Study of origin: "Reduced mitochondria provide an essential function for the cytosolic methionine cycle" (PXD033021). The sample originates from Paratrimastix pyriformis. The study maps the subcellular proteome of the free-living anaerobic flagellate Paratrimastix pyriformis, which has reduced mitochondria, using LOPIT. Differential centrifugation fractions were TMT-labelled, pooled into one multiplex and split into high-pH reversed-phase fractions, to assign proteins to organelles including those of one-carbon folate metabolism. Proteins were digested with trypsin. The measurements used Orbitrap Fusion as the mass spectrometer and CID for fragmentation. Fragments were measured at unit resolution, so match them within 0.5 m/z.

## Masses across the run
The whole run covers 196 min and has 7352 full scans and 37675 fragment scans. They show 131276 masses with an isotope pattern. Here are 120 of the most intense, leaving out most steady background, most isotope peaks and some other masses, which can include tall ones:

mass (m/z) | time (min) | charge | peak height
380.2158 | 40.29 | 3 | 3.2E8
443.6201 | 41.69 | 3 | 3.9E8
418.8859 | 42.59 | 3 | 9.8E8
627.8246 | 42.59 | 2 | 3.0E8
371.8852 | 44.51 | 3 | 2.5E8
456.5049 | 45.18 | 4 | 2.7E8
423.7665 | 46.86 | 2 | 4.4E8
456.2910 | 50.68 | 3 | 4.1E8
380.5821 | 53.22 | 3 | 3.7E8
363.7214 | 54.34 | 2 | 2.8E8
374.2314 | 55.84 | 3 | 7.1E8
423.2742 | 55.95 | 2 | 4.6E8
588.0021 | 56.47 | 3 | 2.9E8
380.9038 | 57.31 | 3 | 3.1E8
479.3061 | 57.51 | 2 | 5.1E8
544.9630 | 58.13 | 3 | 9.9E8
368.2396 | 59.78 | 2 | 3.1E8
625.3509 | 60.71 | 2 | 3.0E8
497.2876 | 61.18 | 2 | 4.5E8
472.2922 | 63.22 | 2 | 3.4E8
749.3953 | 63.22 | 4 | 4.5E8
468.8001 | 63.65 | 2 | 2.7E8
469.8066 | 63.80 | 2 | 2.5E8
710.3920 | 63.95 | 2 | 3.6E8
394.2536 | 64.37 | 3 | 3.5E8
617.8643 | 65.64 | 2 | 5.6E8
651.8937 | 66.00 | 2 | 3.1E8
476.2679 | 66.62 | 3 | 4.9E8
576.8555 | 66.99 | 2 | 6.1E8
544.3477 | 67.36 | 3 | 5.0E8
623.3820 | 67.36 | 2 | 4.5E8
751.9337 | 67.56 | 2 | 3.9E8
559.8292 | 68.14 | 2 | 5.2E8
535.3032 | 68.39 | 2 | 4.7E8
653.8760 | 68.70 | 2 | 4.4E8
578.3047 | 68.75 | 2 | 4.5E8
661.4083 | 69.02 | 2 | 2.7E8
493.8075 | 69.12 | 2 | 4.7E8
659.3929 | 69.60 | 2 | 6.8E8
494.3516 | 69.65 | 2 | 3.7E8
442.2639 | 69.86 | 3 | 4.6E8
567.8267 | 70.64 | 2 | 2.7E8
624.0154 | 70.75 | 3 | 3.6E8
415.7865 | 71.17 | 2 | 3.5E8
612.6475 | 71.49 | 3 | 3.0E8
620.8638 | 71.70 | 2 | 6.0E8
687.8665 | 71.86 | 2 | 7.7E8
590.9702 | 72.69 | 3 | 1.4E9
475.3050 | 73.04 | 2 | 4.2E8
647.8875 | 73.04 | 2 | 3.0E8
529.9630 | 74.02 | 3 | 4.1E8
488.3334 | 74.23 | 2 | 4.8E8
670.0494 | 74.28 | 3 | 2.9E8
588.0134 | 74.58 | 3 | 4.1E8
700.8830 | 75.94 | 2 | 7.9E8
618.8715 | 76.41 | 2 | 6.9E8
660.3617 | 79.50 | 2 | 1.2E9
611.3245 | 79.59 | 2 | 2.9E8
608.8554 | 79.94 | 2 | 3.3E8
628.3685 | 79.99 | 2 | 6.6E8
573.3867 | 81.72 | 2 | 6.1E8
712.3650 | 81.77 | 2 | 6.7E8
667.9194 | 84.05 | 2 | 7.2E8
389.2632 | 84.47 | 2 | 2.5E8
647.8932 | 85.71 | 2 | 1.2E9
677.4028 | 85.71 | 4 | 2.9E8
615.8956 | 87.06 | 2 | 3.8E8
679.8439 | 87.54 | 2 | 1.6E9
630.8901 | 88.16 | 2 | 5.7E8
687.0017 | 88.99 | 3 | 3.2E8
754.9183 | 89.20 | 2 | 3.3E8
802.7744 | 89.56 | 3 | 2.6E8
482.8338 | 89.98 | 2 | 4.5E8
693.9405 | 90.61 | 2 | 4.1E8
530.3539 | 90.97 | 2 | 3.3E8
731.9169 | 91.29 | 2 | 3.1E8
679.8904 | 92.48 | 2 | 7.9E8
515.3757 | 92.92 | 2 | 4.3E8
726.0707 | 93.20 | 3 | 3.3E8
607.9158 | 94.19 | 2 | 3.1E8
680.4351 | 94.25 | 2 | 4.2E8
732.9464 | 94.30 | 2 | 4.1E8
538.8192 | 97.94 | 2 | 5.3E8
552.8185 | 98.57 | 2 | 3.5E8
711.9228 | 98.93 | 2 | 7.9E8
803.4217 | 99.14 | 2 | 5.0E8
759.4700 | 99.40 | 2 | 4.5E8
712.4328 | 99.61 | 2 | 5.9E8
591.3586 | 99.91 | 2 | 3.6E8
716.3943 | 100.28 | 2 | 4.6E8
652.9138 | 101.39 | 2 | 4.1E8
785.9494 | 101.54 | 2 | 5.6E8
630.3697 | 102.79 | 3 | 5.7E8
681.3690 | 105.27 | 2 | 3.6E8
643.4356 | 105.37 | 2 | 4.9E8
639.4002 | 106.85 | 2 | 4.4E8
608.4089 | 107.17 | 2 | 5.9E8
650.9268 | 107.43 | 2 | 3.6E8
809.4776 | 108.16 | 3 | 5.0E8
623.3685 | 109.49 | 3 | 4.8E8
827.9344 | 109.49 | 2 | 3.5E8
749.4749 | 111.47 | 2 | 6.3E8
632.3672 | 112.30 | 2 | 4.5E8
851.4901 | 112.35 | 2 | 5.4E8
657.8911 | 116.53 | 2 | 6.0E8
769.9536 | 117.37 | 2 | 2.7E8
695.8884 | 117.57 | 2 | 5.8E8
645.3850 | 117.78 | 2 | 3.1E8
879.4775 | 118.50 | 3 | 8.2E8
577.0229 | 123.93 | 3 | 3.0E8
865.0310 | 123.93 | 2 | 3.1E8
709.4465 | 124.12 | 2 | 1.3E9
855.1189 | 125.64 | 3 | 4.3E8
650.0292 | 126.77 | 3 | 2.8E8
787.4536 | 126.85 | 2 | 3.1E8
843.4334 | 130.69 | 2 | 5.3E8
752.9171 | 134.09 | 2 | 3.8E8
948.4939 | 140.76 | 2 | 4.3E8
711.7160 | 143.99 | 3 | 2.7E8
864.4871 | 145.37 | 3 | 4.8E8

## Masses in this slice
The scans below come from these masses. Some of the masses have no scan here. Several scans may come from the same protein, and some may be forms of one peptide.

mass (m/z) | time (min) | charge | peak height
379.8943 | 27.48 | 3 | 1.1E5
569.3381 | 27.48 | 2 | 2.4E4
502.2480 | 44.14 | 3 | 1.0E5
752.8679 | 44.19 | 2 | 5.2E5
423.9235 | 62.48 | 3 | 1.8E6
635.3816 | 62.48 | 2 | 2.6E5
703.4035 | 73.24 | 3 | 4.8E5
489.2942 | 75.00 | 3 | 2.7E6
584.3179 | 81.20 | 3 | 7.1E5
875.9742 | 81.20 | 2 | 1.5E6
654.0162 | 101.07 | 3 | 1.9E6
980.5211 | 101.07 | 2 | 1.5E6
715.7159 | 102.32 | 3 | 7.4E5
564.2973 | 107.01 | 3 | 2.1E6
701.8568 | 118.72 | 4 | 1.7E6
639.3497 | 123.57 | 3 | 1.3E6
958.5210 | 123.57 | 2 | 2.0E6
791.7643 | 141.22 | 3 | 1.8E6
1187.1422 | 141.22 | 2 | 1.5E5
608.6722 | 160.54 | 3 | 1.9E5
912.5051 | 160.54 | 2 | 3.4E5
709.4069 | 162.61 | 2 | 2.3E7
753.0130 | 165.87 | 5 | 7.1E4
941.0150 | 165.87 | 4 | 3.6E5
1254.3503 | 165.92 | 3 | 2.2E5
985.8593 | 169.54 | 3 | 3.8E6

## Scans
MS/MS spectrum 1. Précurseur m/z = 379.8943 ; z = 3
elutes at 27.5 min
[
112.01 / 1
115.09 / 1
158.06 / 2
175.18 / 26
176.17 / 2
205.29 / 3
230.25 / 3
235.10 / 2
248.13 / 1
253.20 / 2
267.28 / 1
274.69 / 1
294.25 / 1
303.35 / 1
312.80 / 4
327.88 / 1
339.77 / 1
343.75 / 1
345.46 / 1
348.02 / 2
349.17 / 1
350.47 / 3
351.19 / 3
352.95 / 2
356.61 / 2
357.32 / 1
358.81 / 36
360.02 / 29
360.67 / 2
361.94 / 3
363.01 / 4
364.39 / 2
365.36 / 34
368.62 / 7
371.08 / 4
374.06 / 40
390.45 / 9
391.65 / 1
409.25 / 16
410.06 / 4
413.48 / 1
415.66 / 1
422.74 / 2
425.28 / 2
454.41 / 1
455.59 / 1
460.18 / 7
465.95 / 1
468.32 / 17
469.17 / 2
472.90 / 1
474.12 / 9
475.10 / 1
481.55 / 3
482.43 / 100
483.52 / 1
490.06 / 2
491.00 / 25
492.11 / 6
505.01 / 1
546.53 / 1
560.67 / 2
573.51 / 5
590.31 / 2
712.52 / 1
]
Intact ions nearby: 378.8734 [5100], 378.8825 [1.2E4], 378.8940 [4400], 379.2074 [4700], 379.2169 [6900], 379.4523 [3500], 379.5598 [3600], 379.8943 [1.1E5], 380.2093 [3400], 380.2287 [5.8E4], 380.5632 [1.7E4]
Peak annotations: 175.18 y(1), 205.29 y(3)++, 365.36 b(4)++, 374.06 precursor-H2O+++, 390.45 y(6)++, 409.25 y(3), 410.06 y(3) isotope, 460.18 b(2), 474.12 b(6)-NH3++, 482.43 b(6)++, 573.51 b(3)
Best hit: (tmt)-ETLRPHR (very likely, 95%)
From: ATP-binding cassette sub-family A member 1 (PAPYR_655, A0ABQ8UU58)

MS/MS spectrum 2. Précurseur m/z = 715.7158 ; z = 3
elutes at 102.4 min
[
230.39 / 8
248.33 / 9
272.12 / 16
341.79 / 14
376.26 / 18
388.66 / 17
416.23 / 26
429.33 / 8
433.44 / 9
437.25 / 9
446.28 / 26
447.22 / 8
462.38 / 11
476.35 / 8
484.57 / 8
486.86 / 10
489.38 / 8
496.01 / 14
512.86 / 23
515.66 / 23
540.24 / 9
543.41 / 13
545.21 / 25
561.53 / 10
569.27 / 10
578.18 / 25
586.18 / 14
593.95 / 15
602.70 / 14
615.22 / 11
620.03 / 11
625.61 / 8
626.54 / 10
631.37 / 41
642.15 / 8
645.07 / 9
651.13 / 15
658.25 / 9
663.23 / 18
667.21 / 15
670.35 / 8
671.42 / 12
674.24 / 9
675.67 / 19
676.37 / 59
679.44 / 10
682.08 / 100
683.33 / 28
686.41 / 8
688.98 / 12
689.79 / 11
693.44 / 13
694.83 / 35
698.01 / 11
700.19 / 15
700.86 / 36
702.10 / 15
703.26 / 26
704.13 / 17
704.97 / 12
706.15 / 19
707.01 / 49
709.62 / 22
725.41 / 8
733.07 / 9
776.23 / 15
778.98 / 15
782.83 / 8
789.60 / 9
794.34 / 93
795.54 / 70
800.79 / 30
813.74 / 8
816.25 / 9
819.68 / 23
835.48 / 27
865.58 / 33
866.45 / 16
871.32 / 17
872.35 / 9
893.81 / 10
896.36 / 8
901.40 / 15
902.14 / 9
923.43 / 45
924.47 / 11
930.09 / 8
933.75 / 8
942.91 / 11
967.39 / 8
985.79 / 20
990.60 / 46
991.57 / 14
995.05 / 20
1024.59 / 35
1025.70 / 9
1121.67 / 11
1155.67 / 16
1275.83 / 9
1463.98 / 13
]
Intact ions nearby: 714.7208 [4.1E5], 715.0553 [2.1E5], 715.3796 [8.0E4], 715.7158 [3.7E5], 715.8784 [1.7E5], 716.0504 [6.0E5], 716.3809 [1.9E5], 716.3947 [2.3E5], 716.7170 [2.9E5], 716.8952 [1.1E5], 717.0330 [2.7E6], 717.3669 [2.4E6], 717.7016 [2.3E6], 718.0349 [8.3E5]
Peak annotations: 416.23 y(4), 462.38 y(9)++, 489.38 y(14)+++, 512.86 y(10)++, 545.21 y(5), 578.18 y(11)++, 631.37 b(10)-H2O++, 663.23 b(4)-H2O, 676.37 y(13)++, 682.08 y(6), 733.07 y(14)++, 776.23 y(15)++ or b(5)-H2O, 794.34 b(5), 800.79 b(13)++, 865.58 b(14)++, 893.81 b(15)++, 901.40 y(17)++, 923.43 y(9), 924.47 y(9) isotope, 990.60 b(7), 991.57 b(7) isotope, 1024.59 y(10), 1025.70 y(10) isotope, 1121.67 b(8), 1155.67 y(11)
Best hit: (tmt)-NSYSLPVMTGALHEGALR (near certain, 99%)
From: ATP-binding cassette sub-family A member 1 (PAPYR_655, A0ABQ8UU58)

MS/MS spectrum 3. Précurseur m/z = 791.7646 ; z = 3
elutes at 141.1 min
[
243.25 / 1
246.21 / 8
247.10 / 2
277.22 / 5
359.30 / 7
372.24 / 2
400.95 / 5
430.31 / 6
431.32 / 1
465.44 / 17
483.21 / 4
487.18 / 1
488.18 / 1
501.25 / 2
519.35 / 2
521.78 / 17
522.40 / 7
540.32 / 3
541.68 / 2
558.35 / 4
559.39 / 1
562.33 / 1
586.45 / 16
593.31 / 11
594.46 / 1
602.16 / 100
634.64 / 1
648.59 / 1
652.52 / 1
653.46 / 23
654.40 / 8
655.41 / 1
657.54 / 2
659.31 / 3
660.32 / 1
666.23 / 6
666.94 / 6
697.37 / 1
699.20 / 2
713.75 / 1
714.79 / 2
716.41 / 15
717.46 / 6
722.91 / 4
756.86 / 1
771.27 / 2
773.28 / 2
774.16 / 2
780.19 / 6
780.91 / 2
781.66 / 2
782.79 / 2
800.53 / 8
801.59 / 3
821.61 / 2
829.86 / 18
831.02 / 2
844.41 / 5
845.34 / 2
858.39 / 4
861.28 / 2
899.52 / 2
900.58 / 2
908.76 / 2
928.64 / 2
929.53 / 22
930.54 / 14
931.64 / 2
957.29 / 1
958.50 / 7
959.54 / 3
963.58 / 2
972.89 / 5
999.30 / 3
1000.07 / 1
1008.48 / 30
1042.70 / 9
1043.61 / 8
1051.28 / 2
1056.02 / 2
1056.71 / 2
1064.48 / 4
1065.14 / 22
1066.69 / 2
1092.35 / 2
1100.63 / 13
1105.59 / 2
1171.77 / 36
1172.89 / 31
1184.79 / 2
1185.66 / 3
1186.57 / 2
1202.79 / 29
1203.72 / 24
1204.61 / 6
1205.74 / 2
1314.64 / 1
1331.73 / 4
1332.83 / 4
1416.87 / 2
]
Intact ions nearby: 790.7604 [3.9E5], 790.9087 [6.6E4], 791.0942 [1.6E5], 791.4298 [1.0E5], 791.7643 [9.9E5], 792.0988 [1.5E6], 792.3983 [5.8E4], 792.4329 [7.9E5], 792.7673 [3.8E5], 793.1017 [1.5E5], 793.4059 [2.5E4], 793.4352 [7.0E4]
Peak annotations: 246.21 y(2), 359.30 y(3), 430.31 y(4), 431.32 y(4) isotope, 465.44 b(3)-H2O or b(7)++, 483.21 b(3), 521.78 b(8)++, 522.40 b(4)-H2O, 558.35 y(5), 559.39 y(5) isotope, 586.45 b(9)++, 593.31 y(11)-NH3++ or y(11)-H2O++, 602.16 y(11)++, 653.46 b(5), 654.40 b(5) isotope, 659.31 y(6), 660.32 y(6) isotope, 716.41 y(7), 717.46 y(7) isotope, 722.91 y(13)++, 800.53 b(6), 801.59 b(6) isotope, 829.86 b(13)++, 844.41 y(8), 845.34 y(8) isotope, 929.53 b(7), 930.54 b(7) isotope, 958.50 y(9), 959.54 y(9) isotope, 963.58 b(16)-H2O++, 1008.48 b(17)++, 1042.70 b(8), 1105.59 y(10), 1171.77 b(9), 1172.89 b(9) isotope, 1185.66 y(11)-NH3, 1186.57 y(11)-NH3 isotope, 1202.79 y(11), 1203.72 y(11) isotope, 1331.73 y(12), 1332.83 y(12) isotope
Best hit: (tmt)-GPVGIFEIEPFNQGTQAIAR (near certain, 99%)
From: Phosphoglycerate kinase (PGK, A0SNX2)

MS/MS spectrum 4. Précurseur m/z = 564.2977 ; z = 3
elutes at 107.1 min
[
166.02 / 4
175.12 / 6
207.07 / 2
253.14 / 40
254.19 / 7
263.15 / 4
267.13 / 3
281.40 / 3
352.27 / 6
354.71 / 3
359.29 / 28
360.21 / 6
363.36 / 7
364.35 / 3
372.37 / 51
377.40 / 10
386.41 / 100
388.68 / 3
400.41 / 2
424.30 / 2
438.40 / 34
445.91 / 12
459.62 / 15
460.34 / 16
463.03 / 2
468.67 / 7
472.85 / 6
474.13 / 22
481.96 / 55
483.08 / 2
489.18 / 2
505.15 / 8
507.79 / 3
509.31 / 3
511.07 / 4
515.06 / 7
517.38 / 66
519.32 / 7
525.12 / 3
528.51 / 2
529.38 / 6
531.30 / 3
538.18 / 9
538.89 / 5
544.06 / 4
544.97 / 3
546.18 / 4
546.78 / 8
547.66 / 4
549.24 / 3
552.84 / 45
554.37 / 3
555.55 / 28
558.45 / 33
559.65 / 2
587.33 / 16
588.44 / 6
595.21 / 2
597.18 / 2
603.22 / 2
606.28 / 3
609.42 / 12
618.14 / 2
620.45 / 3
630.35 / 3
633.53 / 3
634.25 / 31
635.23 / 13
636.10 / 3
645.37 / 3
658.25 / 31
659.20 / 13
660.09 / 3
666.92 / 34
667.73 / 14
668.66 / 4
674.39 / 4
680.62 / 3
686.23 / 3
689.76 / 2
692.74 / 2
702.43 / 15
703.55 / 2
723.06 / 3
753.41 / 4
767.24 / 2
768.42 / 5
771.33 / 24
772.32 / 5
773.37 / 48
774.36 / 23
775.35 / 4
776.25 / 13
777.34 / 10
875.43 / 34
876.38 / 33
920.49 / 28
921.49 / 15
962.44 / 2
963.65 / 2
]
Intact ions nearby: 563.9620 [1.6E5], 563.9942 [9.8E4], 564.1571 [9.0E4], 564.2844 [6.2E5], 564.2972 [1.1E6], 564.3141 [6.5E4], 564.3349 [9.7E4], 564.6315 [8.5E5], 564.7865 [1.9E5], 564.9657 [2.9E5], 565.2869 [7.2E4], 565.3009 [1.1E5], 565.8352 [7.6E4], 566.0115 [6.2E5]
Peak annotations: 175.12 y(1), 253.14 b(2)++, 359.29 y(3), 360.21 y(3) isotope, 386.41 b(4)++, 459.62 b(5)++, 474.13 y(4), 505.15 b(2), 517.38 b(6)++, 552.84 b(7)++, 558.45 precursor-H2O+++, 587.33 y(5), 588.44 y(5) isotope, 606.28 a(3), 609.42 b(8)++, 634.25 b(3), 635.23 b(3) isotope, 658.25 y(6) or y(11)++, 666.92 b(9)++, 702.43 b(10)++, 771.33 b(4), 772.32 b(4) isotope, 773.37 y(7), 774.36 y(7) isotope, 920.49 y(8), 921.49 y(8) isotope
Best hit: (tmt)-FQEHFDALDALR (near certain, 99%)
From: ALG-2 interacting protein X (PAPYR_5852, A0ABQ8UGS3)

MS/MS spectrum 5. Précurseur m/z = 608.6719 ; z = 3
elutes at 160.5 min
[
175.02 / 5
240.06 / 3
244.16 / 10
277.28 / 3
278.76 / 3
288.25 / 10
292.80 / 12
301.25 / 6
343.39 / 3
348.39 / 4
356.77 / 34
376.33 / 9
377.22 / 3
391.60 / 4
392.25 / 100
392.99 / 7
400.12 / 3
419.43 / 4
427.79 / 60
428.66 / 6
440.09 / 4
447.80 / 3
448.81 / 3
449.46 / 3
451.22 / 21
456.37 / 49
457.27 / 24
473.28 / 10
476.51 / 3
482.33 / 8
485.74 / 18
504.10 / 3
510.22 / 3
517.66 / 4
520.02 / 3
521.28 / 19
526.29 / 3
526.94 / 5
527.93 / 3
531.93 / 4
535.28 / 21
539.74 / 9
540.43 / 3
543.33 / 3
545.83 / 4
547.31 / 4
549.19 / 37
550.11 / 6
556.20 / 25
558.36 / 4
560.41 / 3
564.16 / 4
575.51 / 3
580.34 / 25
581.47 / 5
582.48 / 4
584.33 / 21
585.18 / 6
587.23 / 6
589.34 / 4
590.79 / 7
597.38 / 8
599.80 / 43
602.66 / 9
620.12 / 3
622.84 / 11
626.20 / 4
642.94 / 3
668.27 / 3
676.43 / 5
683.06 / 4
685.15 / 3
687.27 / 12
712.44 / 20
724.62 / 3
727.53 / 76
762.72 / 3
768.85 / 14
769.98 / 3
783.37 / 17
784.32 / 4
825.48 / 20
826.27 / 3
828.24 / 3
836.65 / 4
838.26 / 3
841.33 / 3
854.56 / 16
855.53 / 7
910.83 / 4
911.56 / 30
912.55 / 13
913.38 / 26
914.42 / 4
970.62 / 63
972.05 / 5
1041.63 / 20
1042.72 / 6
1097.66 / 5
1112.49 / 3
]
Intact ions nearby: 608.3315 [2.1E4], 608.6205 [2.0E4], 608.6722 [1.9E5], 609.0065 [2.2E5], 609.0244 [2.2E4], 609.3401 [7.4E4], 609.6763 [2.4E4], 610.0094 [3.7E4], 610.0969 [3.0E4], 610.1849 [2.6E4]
Peak annotations: 175.02 y(1), 288.25 y(2), 292.80 b(3)++, 343.39 b(1), 356.77 b(4)++, 392.25 b(5)++, 427.79 b(6)++, 451.22 y(3), 456.37 b(2) or b(7)++, 485.74 y(7)++, 521.28 y(8)++, 549.19 b(8)++, 580.34 y(4), 581.47 y(4) isotope, 584.33 b(3), 585.18 b(3) isotope, 602.66 precursor-H2O+++, 622.84 b(9)++, 687.27 b(10)++, 712.44 b(4), 727.53 y(5), 768.85 b(11)++, 783.37 b(5), 784.32 b(5) isotope, 825.48 b(12)++, 854.56 b(6), 855.53 b(6) isotope, 911.56 b(7), 912.55 b(7) isotope, 913.38 y(6), 914.42 y(6) isotope, 970.62 y(7), 1041.63 y(8), 1042.72 y(8) isotope, 1097.66 b(8), 1112.49 y(9)
Best hit: (tmt)-LLQQAAGWFEYLR (near certain, 99%)
From: ALG-2 interacting protein X (PAPYR_5852, A0ABQ8UGS3)

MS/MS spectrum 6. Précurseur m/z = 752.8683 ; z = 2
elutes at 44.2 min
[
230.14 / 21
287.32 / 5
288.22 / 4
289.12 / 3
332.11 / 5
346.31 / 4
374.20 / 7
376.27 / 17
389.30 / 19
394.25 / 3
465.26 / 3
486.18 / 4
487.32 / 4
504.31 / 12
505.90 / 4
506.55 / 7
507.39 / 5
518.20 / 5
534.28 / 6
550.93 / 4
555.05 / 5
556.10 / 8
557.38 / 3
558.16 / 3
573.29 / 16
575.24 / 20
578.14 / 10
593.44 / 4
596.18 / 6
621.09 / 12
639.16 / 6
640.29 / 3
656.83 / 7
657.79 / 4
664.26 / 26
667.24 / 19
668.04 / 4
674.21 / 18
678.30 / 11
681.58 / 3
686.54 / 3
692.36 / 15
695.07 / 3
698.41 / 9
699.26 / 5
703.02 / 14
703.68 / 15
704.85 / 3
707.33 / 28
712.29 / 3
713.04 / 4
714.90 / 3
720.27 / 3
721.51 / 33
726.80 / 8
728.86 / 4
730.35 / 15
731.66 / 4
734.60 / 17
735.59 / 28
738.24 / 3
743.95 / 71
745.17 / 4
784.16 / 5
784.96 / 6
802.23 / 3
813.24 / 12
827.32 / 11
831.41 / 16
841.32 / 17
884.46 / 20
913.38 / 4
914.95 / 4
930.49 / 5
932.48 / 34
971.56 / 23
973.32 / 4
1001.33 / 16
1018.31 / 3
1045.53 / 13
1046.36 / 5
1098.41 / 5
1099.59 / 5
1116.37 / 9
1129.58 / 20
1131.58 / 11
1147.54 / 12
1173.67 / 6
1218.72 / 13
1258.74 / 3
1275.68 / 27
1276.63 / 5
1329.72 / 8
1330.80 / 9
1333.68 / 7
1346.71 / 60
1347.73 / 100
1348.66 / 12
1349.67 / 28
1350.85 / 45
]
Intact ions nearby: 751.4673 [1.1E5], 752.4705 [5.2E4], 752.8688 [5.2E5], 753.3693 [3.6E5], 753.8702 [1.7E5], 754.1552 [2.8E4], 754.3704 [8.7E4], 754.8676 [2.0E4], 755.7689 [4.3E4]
Peak annotations: 287.32 b(1), 346.31 a(2), 374.20 b(2), 376.27 y(1), 487.32 y(2)-NH3, 504.31 y(2), 534.28 b(3), 621.09 b(4), 664.26 y(3), 678.30 b(5), 743.95 precursor-H2O++, 827.32 y(4), 841.32 b(6), 884.46 y(5), 971.56 y(6), 1001.33 b(7), 1129.58 b(8), 1131.58 y(7), 1218.72 y(8)
Best hit: (tmt)-GSC(cam)SGYC(cam)QK(tmt) (near certain, 99%)
From: Uncharacterized protein (PAPYR_1808, A0ABQ8URD1)

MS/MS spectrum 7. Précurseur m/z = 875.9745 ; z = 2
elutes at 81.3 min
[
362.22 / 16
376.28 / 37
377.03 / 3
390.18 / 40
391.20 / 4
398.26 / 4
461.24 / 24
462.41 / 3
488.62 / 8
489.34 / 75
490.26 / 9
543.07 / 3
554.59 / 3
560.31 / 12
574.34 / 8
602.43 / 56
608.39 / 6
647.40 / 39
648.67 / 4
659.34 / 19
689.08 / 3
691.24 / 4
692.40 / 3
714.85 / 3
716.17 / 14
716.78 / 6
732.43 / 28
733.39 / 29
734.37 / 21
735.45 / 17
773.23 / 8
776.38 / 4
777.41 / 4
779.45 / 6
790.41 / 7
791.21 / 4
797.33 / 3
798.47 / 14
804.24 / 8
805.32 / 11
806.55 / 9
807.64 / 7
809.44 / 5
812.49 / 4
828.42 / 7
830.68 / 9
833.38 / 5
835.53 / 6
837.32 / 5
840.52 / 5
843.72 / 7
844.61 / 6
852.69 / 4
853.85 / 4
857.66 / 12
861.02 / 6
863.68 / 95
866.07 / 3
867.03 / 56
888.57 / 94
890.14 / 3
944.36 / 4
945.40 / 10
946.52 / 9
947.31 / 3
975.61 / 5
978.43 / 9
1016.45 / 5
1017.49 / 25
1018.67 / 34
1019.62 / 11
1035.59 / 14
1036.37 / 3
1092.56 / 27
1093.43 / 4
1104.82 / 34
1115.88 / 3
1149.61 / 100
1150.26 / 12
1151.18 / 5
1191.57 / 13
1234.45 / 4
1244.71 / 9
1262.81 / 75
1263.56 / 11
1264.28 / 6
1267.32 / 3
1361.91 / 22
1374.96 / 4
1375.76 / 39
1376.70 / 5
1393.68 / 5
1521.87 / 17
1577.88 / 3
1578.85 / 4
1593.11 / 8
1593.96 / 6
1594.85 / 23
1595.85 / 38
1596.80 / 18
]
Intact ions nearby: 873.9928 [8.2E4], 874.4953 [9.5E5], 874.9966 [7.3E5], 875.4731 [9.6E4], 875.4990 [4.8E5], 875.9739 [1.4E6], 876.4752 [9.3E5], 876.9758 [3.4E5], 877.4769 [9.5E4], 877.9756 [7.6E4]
Peak annotations: 362.22 a(1), 376.28 y(1), 390.18 b(1), 391.20 b(1) isotope, 461.24 a(2), 489.34 b(2) or y(2), 560.31 y(3), 574.34 a(3), 602.43 b(3), 647.40 y(4), 659.34 b(4), 776.38 y(5), 863.68 y(6), 867.03 precursor-H2O++, 888.57 b(7), 975.61 b(8), 978.43 y(7), 1035.59 y(8), 1092.56 y(9), 1093.43 y(9) isotope, 1104.82 b(9), 1149.61 y(10), 1191.57 b(10), 1244.71 b(11)-H2O or y(11)-H2O, 1262.81 y(11), 1361.91 y(12), 1375.76 b(12), 1376.70 b(12) isotope
Best hit: (tmt)-C(cam)VIGGGDSESAIK(tmt) (near certain, 99%)
From: Phosphoglycerate kinase (PGK, A0SNX2)

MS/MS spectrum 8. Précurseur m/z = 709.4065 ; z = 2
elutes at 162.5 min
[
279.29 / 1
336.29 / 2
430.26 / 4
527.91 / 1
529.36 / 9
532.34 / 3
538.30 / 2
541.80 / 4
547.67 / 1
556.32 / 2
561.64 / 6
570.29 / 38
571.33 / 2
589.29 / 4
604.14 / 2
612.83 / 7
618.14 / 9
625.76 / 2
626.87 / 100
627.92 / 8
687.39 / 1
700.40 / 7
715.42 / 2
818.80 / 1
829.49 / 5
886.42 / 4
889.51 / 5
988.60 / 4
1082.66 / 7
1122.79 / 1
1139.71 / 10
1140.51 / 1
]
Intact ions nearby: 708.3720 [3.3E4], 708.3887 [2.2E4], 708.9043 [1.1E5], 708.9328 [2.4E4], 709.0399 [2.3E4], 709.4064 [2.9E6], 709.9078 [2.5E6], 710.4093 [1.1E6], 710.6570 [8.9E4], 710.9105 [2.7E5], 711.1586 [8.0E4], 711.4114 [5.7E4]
Peak annotations: 336.29 y(3), 430.26 b(2), 529.36 b(3), 532.34 y(5), 589.29 y(6), 700.40 precursor-H2O++, 715.42 b(4), 829.49 b(5), 886.42 b(6), 889.51 y(8), 988.60 y(9), 1082.66 b(8), 1139.71 b(9)
Best hit: (tmt)-TVVWNGPVGIF (near certain, 99%)
From: Phosphoglycerate kinase (PGK, A0SNX2)

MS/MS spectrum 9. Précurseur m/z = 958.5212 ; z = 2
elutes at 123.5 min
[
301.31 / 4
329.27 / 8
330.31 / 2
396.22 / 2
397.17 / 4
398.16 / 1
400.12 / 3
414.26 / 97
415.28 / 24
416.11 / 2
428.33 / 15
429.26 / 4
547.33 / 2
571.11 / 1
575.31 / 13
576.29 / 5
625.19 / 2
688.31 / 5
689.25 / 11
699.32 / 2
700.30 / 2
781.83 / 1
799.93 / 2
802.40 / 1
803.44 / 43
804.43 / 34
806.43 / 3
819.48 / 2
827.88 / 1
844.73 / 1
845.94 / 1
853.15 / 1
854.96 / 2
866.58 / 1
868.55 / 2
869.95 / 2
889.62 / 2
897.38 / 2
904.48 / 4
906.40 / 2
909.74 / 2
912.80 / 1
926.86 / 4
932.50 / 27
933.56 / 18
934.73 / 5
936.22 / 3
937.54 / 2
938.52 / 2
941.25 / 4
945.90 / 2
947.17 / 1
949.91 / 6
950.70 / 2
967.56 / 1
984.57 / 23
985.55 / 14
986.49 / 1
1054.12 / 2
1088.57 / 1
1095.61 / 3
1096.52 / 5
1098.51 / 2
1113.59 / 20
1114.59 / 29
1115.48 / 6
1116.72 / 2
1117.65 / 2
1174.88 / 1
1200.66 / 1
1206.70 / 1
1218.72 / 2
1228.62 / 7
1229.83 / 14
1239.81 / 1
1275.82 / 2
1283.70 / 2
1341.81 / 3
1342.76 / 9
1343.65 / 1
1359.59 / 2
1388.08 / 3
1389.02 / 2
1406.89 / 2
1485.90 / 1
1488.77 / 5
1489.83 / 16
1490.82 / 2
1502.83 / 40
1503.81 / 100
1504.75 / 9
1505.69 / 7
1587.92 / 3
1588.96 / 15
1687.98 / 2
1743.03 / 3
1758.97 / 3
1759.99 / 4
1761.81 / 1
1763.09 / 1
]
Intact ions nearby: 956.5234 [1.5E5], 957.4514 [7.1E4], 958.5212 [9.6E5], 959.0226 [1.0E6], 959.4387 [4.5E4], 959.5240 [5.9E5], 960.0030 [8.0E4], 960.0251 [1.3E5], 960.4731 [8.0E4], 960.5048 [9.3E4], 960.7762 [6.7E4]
Peak annotations: 301.31 a(1), 329.27 b(1), 397.17 y(4)-NH3, 414.26 y(4), 415.28 y(4) isotope, 428.33 b(2), 429.26 b(2) isotope, 575.31 b(3), 576.29 b(3) isotope, 699.32 y(7), 803.44 b(5), 904.48 a(6), 932.50 b(6), 933.56 b(6) isotope, 984.57 y(10), 985.55 y(10) isotope, 1095.61 y(11)-H2O, 1096.52 y(11)-NH3, 1113.59 y(11), 1228.62 y(12), 1341.81 y(13), 1488.77 y(14), 1502.83 b(12), 1587.92 y(15)
Best hit: (tmt)-VVFLDEPSTGLDPAAR (near certain, 99%)
From: ATP-binding cassette sub-family A member 1 (PAPYR_655, A0ABQ8UU58)

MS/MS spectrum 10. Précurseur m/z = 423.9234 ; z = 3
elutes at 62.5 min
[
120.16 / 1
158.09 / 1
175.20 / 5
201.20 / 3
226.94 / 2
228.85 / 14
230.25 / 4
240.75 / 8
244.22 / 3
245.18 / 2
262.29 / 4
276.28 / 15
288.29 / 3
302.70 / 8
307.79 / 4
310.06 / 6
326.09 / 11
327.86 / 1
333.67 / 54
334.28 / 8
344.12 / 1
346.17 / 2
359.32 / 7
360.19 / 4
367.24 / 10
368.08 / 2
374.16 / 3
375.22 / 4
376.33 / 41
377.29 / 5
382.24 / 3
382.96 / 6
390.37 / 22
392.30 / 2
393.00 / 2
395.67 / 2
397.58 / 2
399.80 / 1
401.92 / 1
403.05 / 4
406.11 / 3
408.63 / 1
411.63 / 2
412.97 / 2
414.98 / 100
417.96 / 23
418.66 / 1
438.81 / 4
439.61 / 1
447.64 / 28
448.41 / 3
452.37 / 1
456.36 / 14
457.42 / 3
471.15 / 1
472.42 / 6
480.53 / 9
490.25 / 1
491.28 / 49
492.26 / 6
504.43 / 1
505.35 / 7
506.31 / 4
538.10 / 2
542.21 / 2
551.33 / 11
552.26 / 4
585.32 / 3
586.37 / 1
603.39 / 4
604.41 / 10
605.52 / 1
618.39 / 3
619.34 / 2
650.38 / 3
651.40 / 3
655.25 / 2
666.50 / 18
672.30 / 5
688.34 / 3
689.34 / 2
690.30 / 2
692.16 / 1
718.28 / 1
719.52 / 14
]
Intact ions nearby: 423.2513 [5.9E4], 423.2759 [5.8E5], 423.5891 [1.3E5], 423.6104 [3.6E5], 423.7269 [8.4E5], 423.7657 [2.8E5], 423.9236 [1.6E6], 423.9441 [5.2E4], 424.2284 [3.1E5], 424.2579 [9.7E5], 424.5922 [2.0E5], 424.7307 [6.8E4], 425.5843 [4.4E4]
Peak annotations: 240.75 b(2)++, 276.28 b(3)++, 333.67 b(4)++, 367.24 b(1), 368.08 b(1) isotope, 376.33 y(1), 377.29 y(1) isotope, 390.37 b(5)++, 417.96 precursor-H2O+++, 447.64 b(6)++, 480.53 b(2), 491.28 y(2), 492.26 y(2) isotope, 551.33 b(3), 552.26 b(3) isotope, 604.41 y(3), 605.52 y(3) isotope, 666.50 b(4), 719.52 y(4)
Best hit: (tmt)-HLADLDK(tmt) (near certain, 99%)
From: ALG-2 interacting protein X (PAPYR_5852, A0ABQ8UGS3)

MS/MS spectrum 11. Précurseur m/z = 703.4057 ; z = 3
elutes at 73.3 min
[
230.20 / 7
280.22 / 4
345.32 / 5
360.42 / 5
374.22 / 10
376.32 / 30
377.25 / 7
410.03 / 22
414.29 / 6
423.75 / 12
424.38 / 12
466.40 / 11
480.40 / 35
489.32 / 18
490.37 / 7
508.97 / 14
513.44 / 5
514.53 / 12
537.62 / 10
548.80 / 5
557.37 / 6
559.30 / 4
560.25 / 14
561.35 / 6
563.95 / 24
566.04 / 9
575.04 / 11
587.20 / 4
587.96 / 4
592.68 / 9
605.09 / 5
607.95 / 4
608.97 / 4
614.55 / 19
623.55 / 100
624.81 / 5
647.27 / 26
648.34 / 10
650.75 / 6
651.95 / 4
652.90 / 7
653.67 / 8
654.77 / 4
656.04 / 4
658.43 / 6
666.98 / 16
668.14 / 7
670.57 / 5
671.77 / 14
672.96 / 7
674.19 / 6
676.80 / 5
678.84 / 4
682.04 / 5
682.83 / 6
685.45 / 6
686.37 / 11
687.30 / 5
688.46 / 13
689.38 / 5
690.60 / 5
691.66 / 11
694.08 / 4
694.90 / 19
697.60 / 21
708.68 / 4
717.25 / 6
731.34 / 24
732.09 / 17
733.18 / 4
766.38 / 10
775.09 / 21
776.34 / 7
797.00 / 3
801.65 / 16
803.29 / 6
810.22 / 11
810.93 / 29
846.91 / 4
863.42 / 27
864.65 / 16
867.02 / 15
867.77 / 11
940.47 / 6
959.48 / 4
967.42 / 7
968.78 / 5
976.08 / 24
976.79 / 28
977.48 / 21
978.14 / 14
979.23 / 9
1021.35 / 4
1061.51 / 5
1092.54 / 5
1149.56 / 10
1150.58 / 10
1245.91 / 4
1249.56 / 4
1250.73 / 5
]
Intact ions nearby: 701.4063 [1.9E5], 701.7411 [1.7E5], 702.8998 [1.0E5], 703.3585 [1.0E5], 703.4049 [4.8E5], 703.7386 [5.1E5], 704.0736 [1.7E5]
Relative to scan 7, the neutral mass is about 357.26 Da heavier. The peaks in common include that scan's y(1), y(3), y(4), y(6), y(9) and y(10). Shifted by that mass: scan 7's b(3) to 959.48 (b(4) here).
Peak annotations: 374.22 b(2)++, 376.32 y(1), 377.25 y(1) isotope, 423.75 b(3)++, 480.40 b(4)++, 489.32 y(2), 490.37 y(2) isotope, 508.97 b(5)++, 559.30 a(1), 560.25 y(3), 561.35 y(3) isotope, 566.04 b(7)++, 575.04 y(10)++, 623.55 b(8)++, 647.27 y(4), 648.34 y(4) isotope, 666.98 b(9)++, 697.60 precursor-H2O+++, 731.34 b(10)++, 775.09 b(11)++, 810.22 b(12)++, 863.42 y(6), 867.02 b(13)++, 959.48 b(4), 1092.54 y(9), 1149.56 y(10)
Best hit: (tmt)-K(tmt)C(cam)VIGGGDSESAIK(tmt) (near certain, 99%)
From: Phosphoglycerate kinase (PGK, A0SNX2)

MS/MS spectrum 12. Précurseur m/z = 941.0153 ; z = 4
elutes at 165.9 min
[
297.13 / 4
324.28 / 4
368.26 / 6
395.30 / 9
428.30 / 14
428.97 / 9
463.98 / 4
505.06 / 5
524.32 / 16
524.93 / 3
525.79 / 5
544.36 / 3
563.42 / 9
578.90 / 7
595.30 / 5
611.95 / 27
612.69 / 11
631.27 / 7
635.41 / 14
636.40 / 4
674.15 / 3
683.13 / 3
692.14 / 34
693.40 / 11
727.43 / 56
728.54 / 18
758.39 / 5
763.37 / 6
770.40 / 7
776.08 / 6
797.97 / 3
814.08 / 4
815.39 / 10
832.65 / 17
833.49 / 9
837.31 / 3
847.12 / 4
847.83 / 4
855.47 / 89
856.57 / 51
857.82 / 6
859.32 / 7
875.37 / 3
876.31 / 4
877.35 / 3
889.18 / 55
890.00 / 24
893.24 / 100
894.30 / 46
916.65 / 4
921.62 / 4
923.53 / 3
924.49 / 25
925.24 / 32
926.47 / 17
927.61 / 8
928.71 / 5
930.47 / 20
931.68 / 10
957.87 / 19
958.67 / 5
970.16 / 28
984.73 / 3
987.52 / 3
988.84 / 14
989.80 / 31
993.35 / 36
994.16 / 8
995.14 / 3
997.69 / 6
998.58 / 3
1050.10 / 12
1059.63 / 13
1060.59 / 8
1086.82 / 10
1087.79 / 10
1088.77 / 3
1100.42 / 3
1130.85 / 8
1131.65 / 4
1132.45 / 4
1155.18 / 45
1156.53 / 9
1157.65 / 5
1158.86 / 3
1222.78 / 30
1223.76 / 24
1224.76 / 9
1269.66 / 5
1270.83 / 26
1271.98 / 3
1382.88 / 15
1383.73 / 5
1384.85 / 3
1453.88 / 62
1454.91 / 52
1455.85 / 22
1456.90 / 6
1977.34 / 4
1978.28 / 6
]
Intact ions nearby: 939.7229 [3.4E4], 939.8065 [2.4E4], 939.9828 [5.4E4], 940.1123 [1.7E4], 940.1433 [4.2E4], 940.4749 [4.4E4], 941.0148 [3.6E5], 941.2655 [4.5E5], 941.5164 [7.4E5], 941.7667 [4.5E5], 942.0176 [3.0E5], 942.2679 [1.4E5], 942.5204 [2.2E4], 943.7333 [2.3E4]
Peak annotations: 428.30 y(8)++, 463.98 y(9)++, 563.42 y(12)++, 611.95 y(13)++, 631.27 b(4), 635.41 b(10)++, 692.14 b(11)++, 727.43 b(12)++, 758.39 y(7), 815.39 b(6), 832.65 b(14)++, 855.47 y(8), 856.57 y(8) isotope, 889.18 b(15)++, 893.24 y(19)++, 957.87 y(20)++, 993.35 y(21)++, 997.69 y(10), 998.58 y(10) isotope, 1156.53 b(9), 1157.65 b(9) isotope, 1222.78 y(13), 1223.76 y(13) isotope, 1269.66 b(10), 1382.88 b(11) or b(26)++, 1453.88 b(12) or b(28)++, 1977.34 b(17), 1978.28 b(17) isotope
Best hit: (tmt)-SAQDPSPDEILAPLIAEPPVVAVPGAAAPPGVTQTR (very likely, 90%)
From: EamA domain-containing protein (PAPYR_383, A0ABQ8UZD6)

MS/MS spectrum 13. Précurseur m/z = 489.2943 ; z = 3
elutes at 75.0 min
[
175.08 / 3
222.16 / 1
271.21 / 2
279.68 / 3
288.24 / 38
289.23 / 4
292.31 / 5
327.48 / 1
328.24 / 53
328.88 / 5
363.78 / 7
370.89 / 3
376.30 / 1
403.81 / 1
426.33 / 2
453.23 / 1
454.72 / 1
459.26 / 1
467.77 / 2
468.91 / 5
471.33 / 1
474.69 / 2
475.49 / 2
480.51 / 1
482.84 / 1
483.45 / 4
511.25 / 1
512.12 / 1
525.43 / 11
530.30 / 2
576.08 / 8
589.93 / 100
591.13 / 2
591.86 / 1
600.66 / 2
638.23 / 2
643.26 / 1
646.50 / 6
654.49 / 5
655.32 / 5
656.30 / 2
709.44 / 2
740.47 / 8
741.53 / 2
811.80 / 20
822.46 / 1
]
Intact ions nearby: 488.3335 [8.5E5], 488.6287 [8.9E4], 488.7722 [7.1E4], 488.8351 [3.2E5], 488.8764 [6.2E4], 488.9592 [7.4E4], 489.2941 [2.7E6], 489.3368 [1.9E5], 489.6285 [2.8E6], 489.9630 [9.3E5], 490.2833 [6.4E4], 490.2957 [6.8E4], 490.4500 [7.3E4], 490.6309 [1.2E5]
Peak annotations: 175.08 y(1), 288.24 y(2), 328.24 b(4)++, 363.78 b(5)++, 370.89 y(6)++, 426.33 b(2)-NH3, 468.91 b(7)++, 483.45 precursor-H2O+++, 525.43 b(8)++, 530.30 y(4), 589.93 b(9)++, 646.50 b(10)++, 655.32 b(4), 656.30 b(4) isotope, 740.47 y(6), 741.53 y(6) isotope
Best hit: (tmt)-GRPDAPLIEIR (near certain, 99%)
From: ATP-binding cassette sub-family A member 1 (PAPYR_655, A0ABQ8UU58)

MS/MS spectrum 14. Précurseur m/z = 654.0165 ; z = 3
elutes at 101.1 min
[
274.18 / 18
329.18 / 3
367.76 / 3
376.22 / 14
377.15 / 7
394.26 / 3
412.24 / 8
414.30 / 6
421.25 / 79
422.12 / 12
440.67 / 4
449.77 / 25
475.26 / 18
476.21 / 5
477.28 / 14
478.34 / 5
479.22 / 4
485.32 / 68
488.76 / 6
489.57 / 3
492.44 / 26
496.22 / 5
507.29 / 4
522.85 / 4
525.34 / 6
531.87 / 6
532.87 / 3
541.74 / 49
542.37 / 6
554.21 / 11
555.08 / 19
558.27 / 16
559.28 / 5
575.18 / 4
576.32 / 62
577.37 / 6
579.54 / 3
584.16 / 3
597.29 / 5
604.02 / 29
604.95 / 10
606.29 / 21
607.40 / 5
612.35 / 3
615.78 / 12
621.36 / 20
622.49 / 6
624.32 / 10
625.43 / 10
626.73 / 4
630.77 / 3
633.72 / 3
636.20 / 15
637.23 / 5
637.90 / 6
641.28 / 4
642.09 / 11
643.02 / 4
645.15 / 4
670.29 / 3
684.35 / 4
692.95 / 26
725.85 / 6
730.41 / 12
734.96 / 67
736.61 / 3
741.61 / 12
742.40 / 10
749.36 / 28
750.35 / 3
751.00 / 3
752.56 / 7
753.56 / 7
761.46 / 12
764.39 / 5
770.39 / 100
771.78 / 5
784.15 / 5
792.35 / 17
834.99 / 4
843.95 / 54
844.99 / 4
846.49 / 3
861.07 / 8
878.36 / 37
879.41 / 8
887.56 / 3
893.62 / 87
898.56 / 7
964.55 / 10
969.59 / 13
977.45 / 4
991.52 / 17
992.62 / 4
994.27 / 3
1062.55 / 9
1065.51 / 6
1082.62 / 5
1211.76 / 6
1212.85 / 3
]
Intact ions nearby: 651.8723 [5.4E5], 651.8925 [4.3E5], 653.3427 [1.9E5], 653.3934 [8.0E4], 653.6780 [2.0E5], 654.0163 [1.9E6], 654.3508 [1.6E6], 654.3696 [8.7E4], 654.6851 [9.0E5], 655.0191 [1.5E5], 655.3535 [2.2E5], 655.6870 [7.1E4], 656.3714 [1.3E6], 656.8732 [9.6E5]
Peak annotations: 274.18 y(2), 376.22 a(2), 421.25 y(3), 422.12 y(3) isotope, 449.77 b(8)++, 475.26 b(3), 485.32 b(9)++, 496.22 y(8)++, 531.87 y(9)++, 541.74 b(10)++, 558.27 b(4)-H2O or y(10)-H2O++, 576.32 b(4), 577.37 b(4) isotope, 606.29 b(11)++, 615.78 y(11)++, 621.36 y(5), 622.49 y(5) isotope, 692.95 y(13)++, 730.41 b(6), 734.96 b(13)++, 749.36 y(6), 750.35 y(6) isotope, 761.46 b(14)-H2O++, 770.39 b(14)++, 843.95 b(15)++, 878.36 y(7), 879.41 y(7) isotope, 893.62 b(16)++, 898.56 b(8), 969.59 b(9), 991.52 y(8), 992.62 y(8) isotope, 1062.55 y(9), 1082.62 b(10), 1211.76 b(11), 1212.85 b(11) isotope
Best hit: (tmt)-SSATPGPAALEQEAFVR (near certain, 99%)
From: ATP-binding cassette sub-family A member 1 (PAPYR_655, A0ABQ8UU58)

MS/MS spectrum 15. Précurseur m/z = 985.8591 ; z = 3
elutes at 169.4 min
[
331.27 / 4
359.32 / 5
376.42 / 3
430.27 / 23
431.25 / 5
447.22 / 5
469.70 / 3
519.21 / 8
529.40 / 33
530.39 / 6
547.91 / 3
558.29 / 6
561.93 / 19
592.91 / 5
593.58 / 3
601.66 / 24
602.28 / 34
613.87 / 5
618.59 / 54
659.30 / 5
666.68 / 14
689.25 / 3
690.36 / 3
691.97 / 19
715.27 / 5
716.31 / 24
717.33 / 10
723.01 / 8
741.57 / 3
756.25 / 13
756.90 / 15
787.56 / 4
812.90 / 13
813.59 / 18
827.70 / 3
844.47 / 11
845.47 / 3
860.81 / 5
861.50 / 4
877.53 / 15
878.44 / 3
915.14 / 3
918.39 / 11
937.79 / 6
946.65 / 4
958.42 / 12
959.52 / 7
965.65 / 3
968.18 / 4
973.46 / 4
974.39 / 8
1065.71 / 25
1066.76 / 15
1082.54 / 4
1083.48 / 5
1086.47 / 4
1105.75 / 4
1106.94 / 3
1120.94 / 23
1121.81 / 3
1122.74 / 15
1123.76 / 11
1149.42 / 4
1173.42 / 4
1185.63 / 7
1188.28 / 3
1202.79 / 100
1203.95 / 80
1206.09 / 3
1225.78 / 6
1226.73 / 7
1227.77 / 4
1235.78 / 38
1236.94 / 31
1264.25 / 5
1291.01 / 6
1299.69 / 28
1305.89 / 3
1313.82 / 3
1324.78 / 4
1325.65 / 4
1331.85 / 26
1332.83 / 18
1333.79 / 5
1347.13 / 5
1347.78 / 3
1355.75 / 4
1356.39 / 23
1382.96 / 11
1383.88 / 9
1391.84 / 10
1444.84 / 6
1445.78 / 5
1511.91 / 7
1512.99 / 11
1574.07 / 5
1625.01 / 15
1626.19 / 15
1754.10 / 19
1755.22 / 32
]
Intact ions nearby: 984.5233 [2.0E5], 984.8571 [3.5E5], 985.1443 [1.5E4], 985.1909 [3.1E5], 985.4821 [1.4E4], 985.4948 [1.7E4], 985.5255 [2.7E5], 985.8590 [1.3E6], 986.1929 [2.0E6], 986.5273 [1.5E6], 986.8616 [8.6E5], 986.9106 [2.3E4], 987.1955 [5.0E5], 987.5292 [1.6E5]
Against scan 3, the neutral mass is about 582.28 Da heavier. Recurring here: that scan's y(3), y(7), y(8), y(9), y(11), y(11)++, y(12) and y(13)++. Moved by the same mass: that scan's b(3) to 1065.71 (b(8) here), b(5) to 1235.78 (b(10) here), b(6) to 1382.96 (b(11) here), b(7) to 1511.91 (b(12) here), b(8) to 1625.01 (b(13) here).
Peak annotations: 331.27 b(1), 359.32 y(3), 430.27 y(4) or b(2), 529.40 b(3), 530.39 b(3) isotope, 561.93 b(9)++, 602.28 y(11)++, 618.59 b(10)++, 666.68 y(12)++, 691.97 b(11)++, 716.31 y(7), 717.33 y(7) isotope, 723.01 y(13)++, 756.90 b(12)++, 787.56 y(14)++, 844.47 y(8), 845.47 y(8) isotope, 877.53 b(14)++, 958.42 y(9), 959.52 y(9) isotope, 1065.71 b(8), 1066.76 b(8) isotope, 1120.94 b(18)++, 1122.74 b(9), 1123.76 b(9) isotope, 1149.42 b(19)++, 1202.79 y(11), 1203.95 y(11) isotope, 1235.78 b(10), 1236.94 b(10) isotope, 1331.85 y(12), 1332.83 y(12) isotope, 1382.96 b(11), 1383.88 b(11) isotope, 1444.84 y(13), 1445.78 y(13) isotope, 1511.91 b(12), 1574.07 y(14), 1625.01 b(13), 1626.19 b(13) isotope, 1754.10 b(14)
Best hit: (tmt)-TVVWN(-nh3)GPVGIFEIEPFNQGTQAIAR (toss-up, 55%); alternatively anything else (toss-up, 45%)
From: Phosphoglycerate kinase (PGK, A0SNX2), if the peptide is right

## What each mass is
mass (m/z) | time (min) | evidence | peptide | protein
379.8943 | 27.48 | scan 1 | (tmt)-ETLRPHR | ATP-binding cassette sub-family A member 1 (A0ABQ8UU58)
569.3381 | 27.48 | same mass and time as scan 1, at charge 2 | (tmt)-ETLRPHR | ATP-binding cassette sub-family A member 1 (A0ABQ8UU58)
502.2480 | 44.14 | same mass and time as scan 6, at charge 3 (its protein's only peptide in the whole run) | (tmt)-GSC(cam)SGYC(cam)QK(tmt) | Uncharacterized protein (A0ABQ8URD1) (rests on one peptide)
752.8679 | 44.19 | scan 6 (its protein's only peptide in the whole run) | (tmt)-GSC(cam)SGYC(cam)QK(tmt) | Uncharacterized protein (A0ABQ8URD1) (rests on one peptide)
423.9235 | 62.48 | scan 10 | (tmt)-HLADLDK(tmt) | ALG-2 interacting protein X (A0ABQ8UGS3)
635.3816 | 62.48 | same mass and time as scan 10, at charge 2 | (tmt)-HLADLDK(tmt) | ALG-2 interacting protein X (A0ABQ8UGS3)
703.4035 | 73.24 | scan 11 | (tmt)-K(tmt)C(cam)VIGGGDSESAIK(tmt) | PGK
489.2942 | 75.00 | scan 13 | (tmt)-GRPDAPLIEIR | ATP-binding cassette sub-family A member 1 (A0ABQ8UU58)
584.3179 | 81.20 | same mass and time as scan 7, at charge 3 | (tmt)-C(cam)VIGGGDSESAIK(tmt) | PGK
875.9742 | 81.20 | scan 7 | (tmt)-C(cam)VIGGGDSESAIK(tmt) | PGK
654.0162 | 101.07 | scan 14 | (tmt)-SSATPGPAALEQEAFVR | ATP-binding cassette sub-family A member 1 (A0ABQ8UU58)
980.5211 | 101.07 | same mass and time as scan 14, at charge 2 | (tmt)-SSATPGPAALEQEAFVR | ATP-binding cassette sub-family A member 1 (A0ABQ8UU58)
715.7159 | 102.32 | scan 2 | (tmt)-NSYSLPVMTGALHEGALR | ATP-binding cassette sub-family A member 1 (A0ABQ8UU58)
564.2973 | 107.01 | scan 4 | (tmt)-FQEHFDALDALR | ALG-2 interacting protein X (A0ABQ8UGS3)
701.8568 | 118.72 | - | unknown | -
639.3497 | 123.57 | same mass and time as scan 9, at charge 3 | (tmt)-VVFLDEPSTGLDPAAR | ATP-binding cassette sub-family A member 1 (A0ABQ8UU58)
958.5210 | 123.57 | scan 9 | (tmt)-VVFLDEPSTGLDPAAR | ATP-binding cassette sub-family A member 1 (A0ABQ8UU58)
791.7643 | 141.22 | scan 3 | (tmt)-GPVGIFEIEPFNQGTQAIAR | PGK
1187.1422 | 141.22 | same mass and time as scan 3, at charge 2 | (tmt)-GPVGIFEIEPFNQGTQAIAR | PGK
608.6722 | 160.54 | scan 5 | (tmt)-LLQQAAGWFEYLR | ALG-2 interacting protein X (A0ABQ8UGS3)
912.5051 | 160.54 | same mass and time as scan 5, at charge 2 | (tmt)-LLQQAAGWFEYLR | ALG-2 interacting protein X (A0ABQ8UGS3)
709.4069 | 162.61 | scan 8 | (tmt)-TVVWNGPVGIF | PGK
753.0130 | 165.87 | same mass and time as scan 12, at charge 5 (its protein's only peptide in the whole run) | (tmt)-SAQDPSPDEILAPLIAEPPVVAVPGAAAPPGVTQTR | EamA domain-containing protein (A0ABQ8UZD6) (rests on one peptide)
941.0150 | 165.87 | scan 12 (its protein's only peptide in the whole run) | (tmt)-SAQDPSPDEILAPLIAEPPVVAVPGAAAPPGVTQTR | EamA domain-containing protein (A0ABQ8UZD6) (rests on one peptide)
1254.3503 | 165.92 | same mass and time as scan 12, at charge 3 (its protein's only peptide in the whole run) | (tmt)-SAQDPSPDEILAPLIAEPPVVAVPGAAAPPGVTQTR | EamA domain-containing protein (A0ABQ8UZD6) (rests on one peptide)
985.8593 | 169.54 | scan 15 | (tmt)-TVVWN(-nh3)GPVGIFEIEPFNQGTQAIAR (uncertain) | PGK, if the peptide is right

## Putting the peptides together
- Scans 1, 2, 9, 13 and 14: 5 peptides of ATP-binding cassette sub-family A member 1 (PAPYR_655, A0ABQ8UU58). These scans cover residues 431-441, 882-898, 901-907, 1147-1164 and 1620-1635 of its 1825 residues.
- Scans 3, 7, 8 and 11: 4 peptides of Phosphoglycerate kinase (PGK, A0SNX2). These scans cover residues 316-340 and 351-364 of its 401 residues. Scan 15 may belong here too.
- Scans 4, 5 and 10: 3 peptides of ALG-2 interacting protein X (PAPYR_5852, A0ABQ8UGS3). These scans cover residues 34-45, 142-154 and 276-282 of its 816 residues.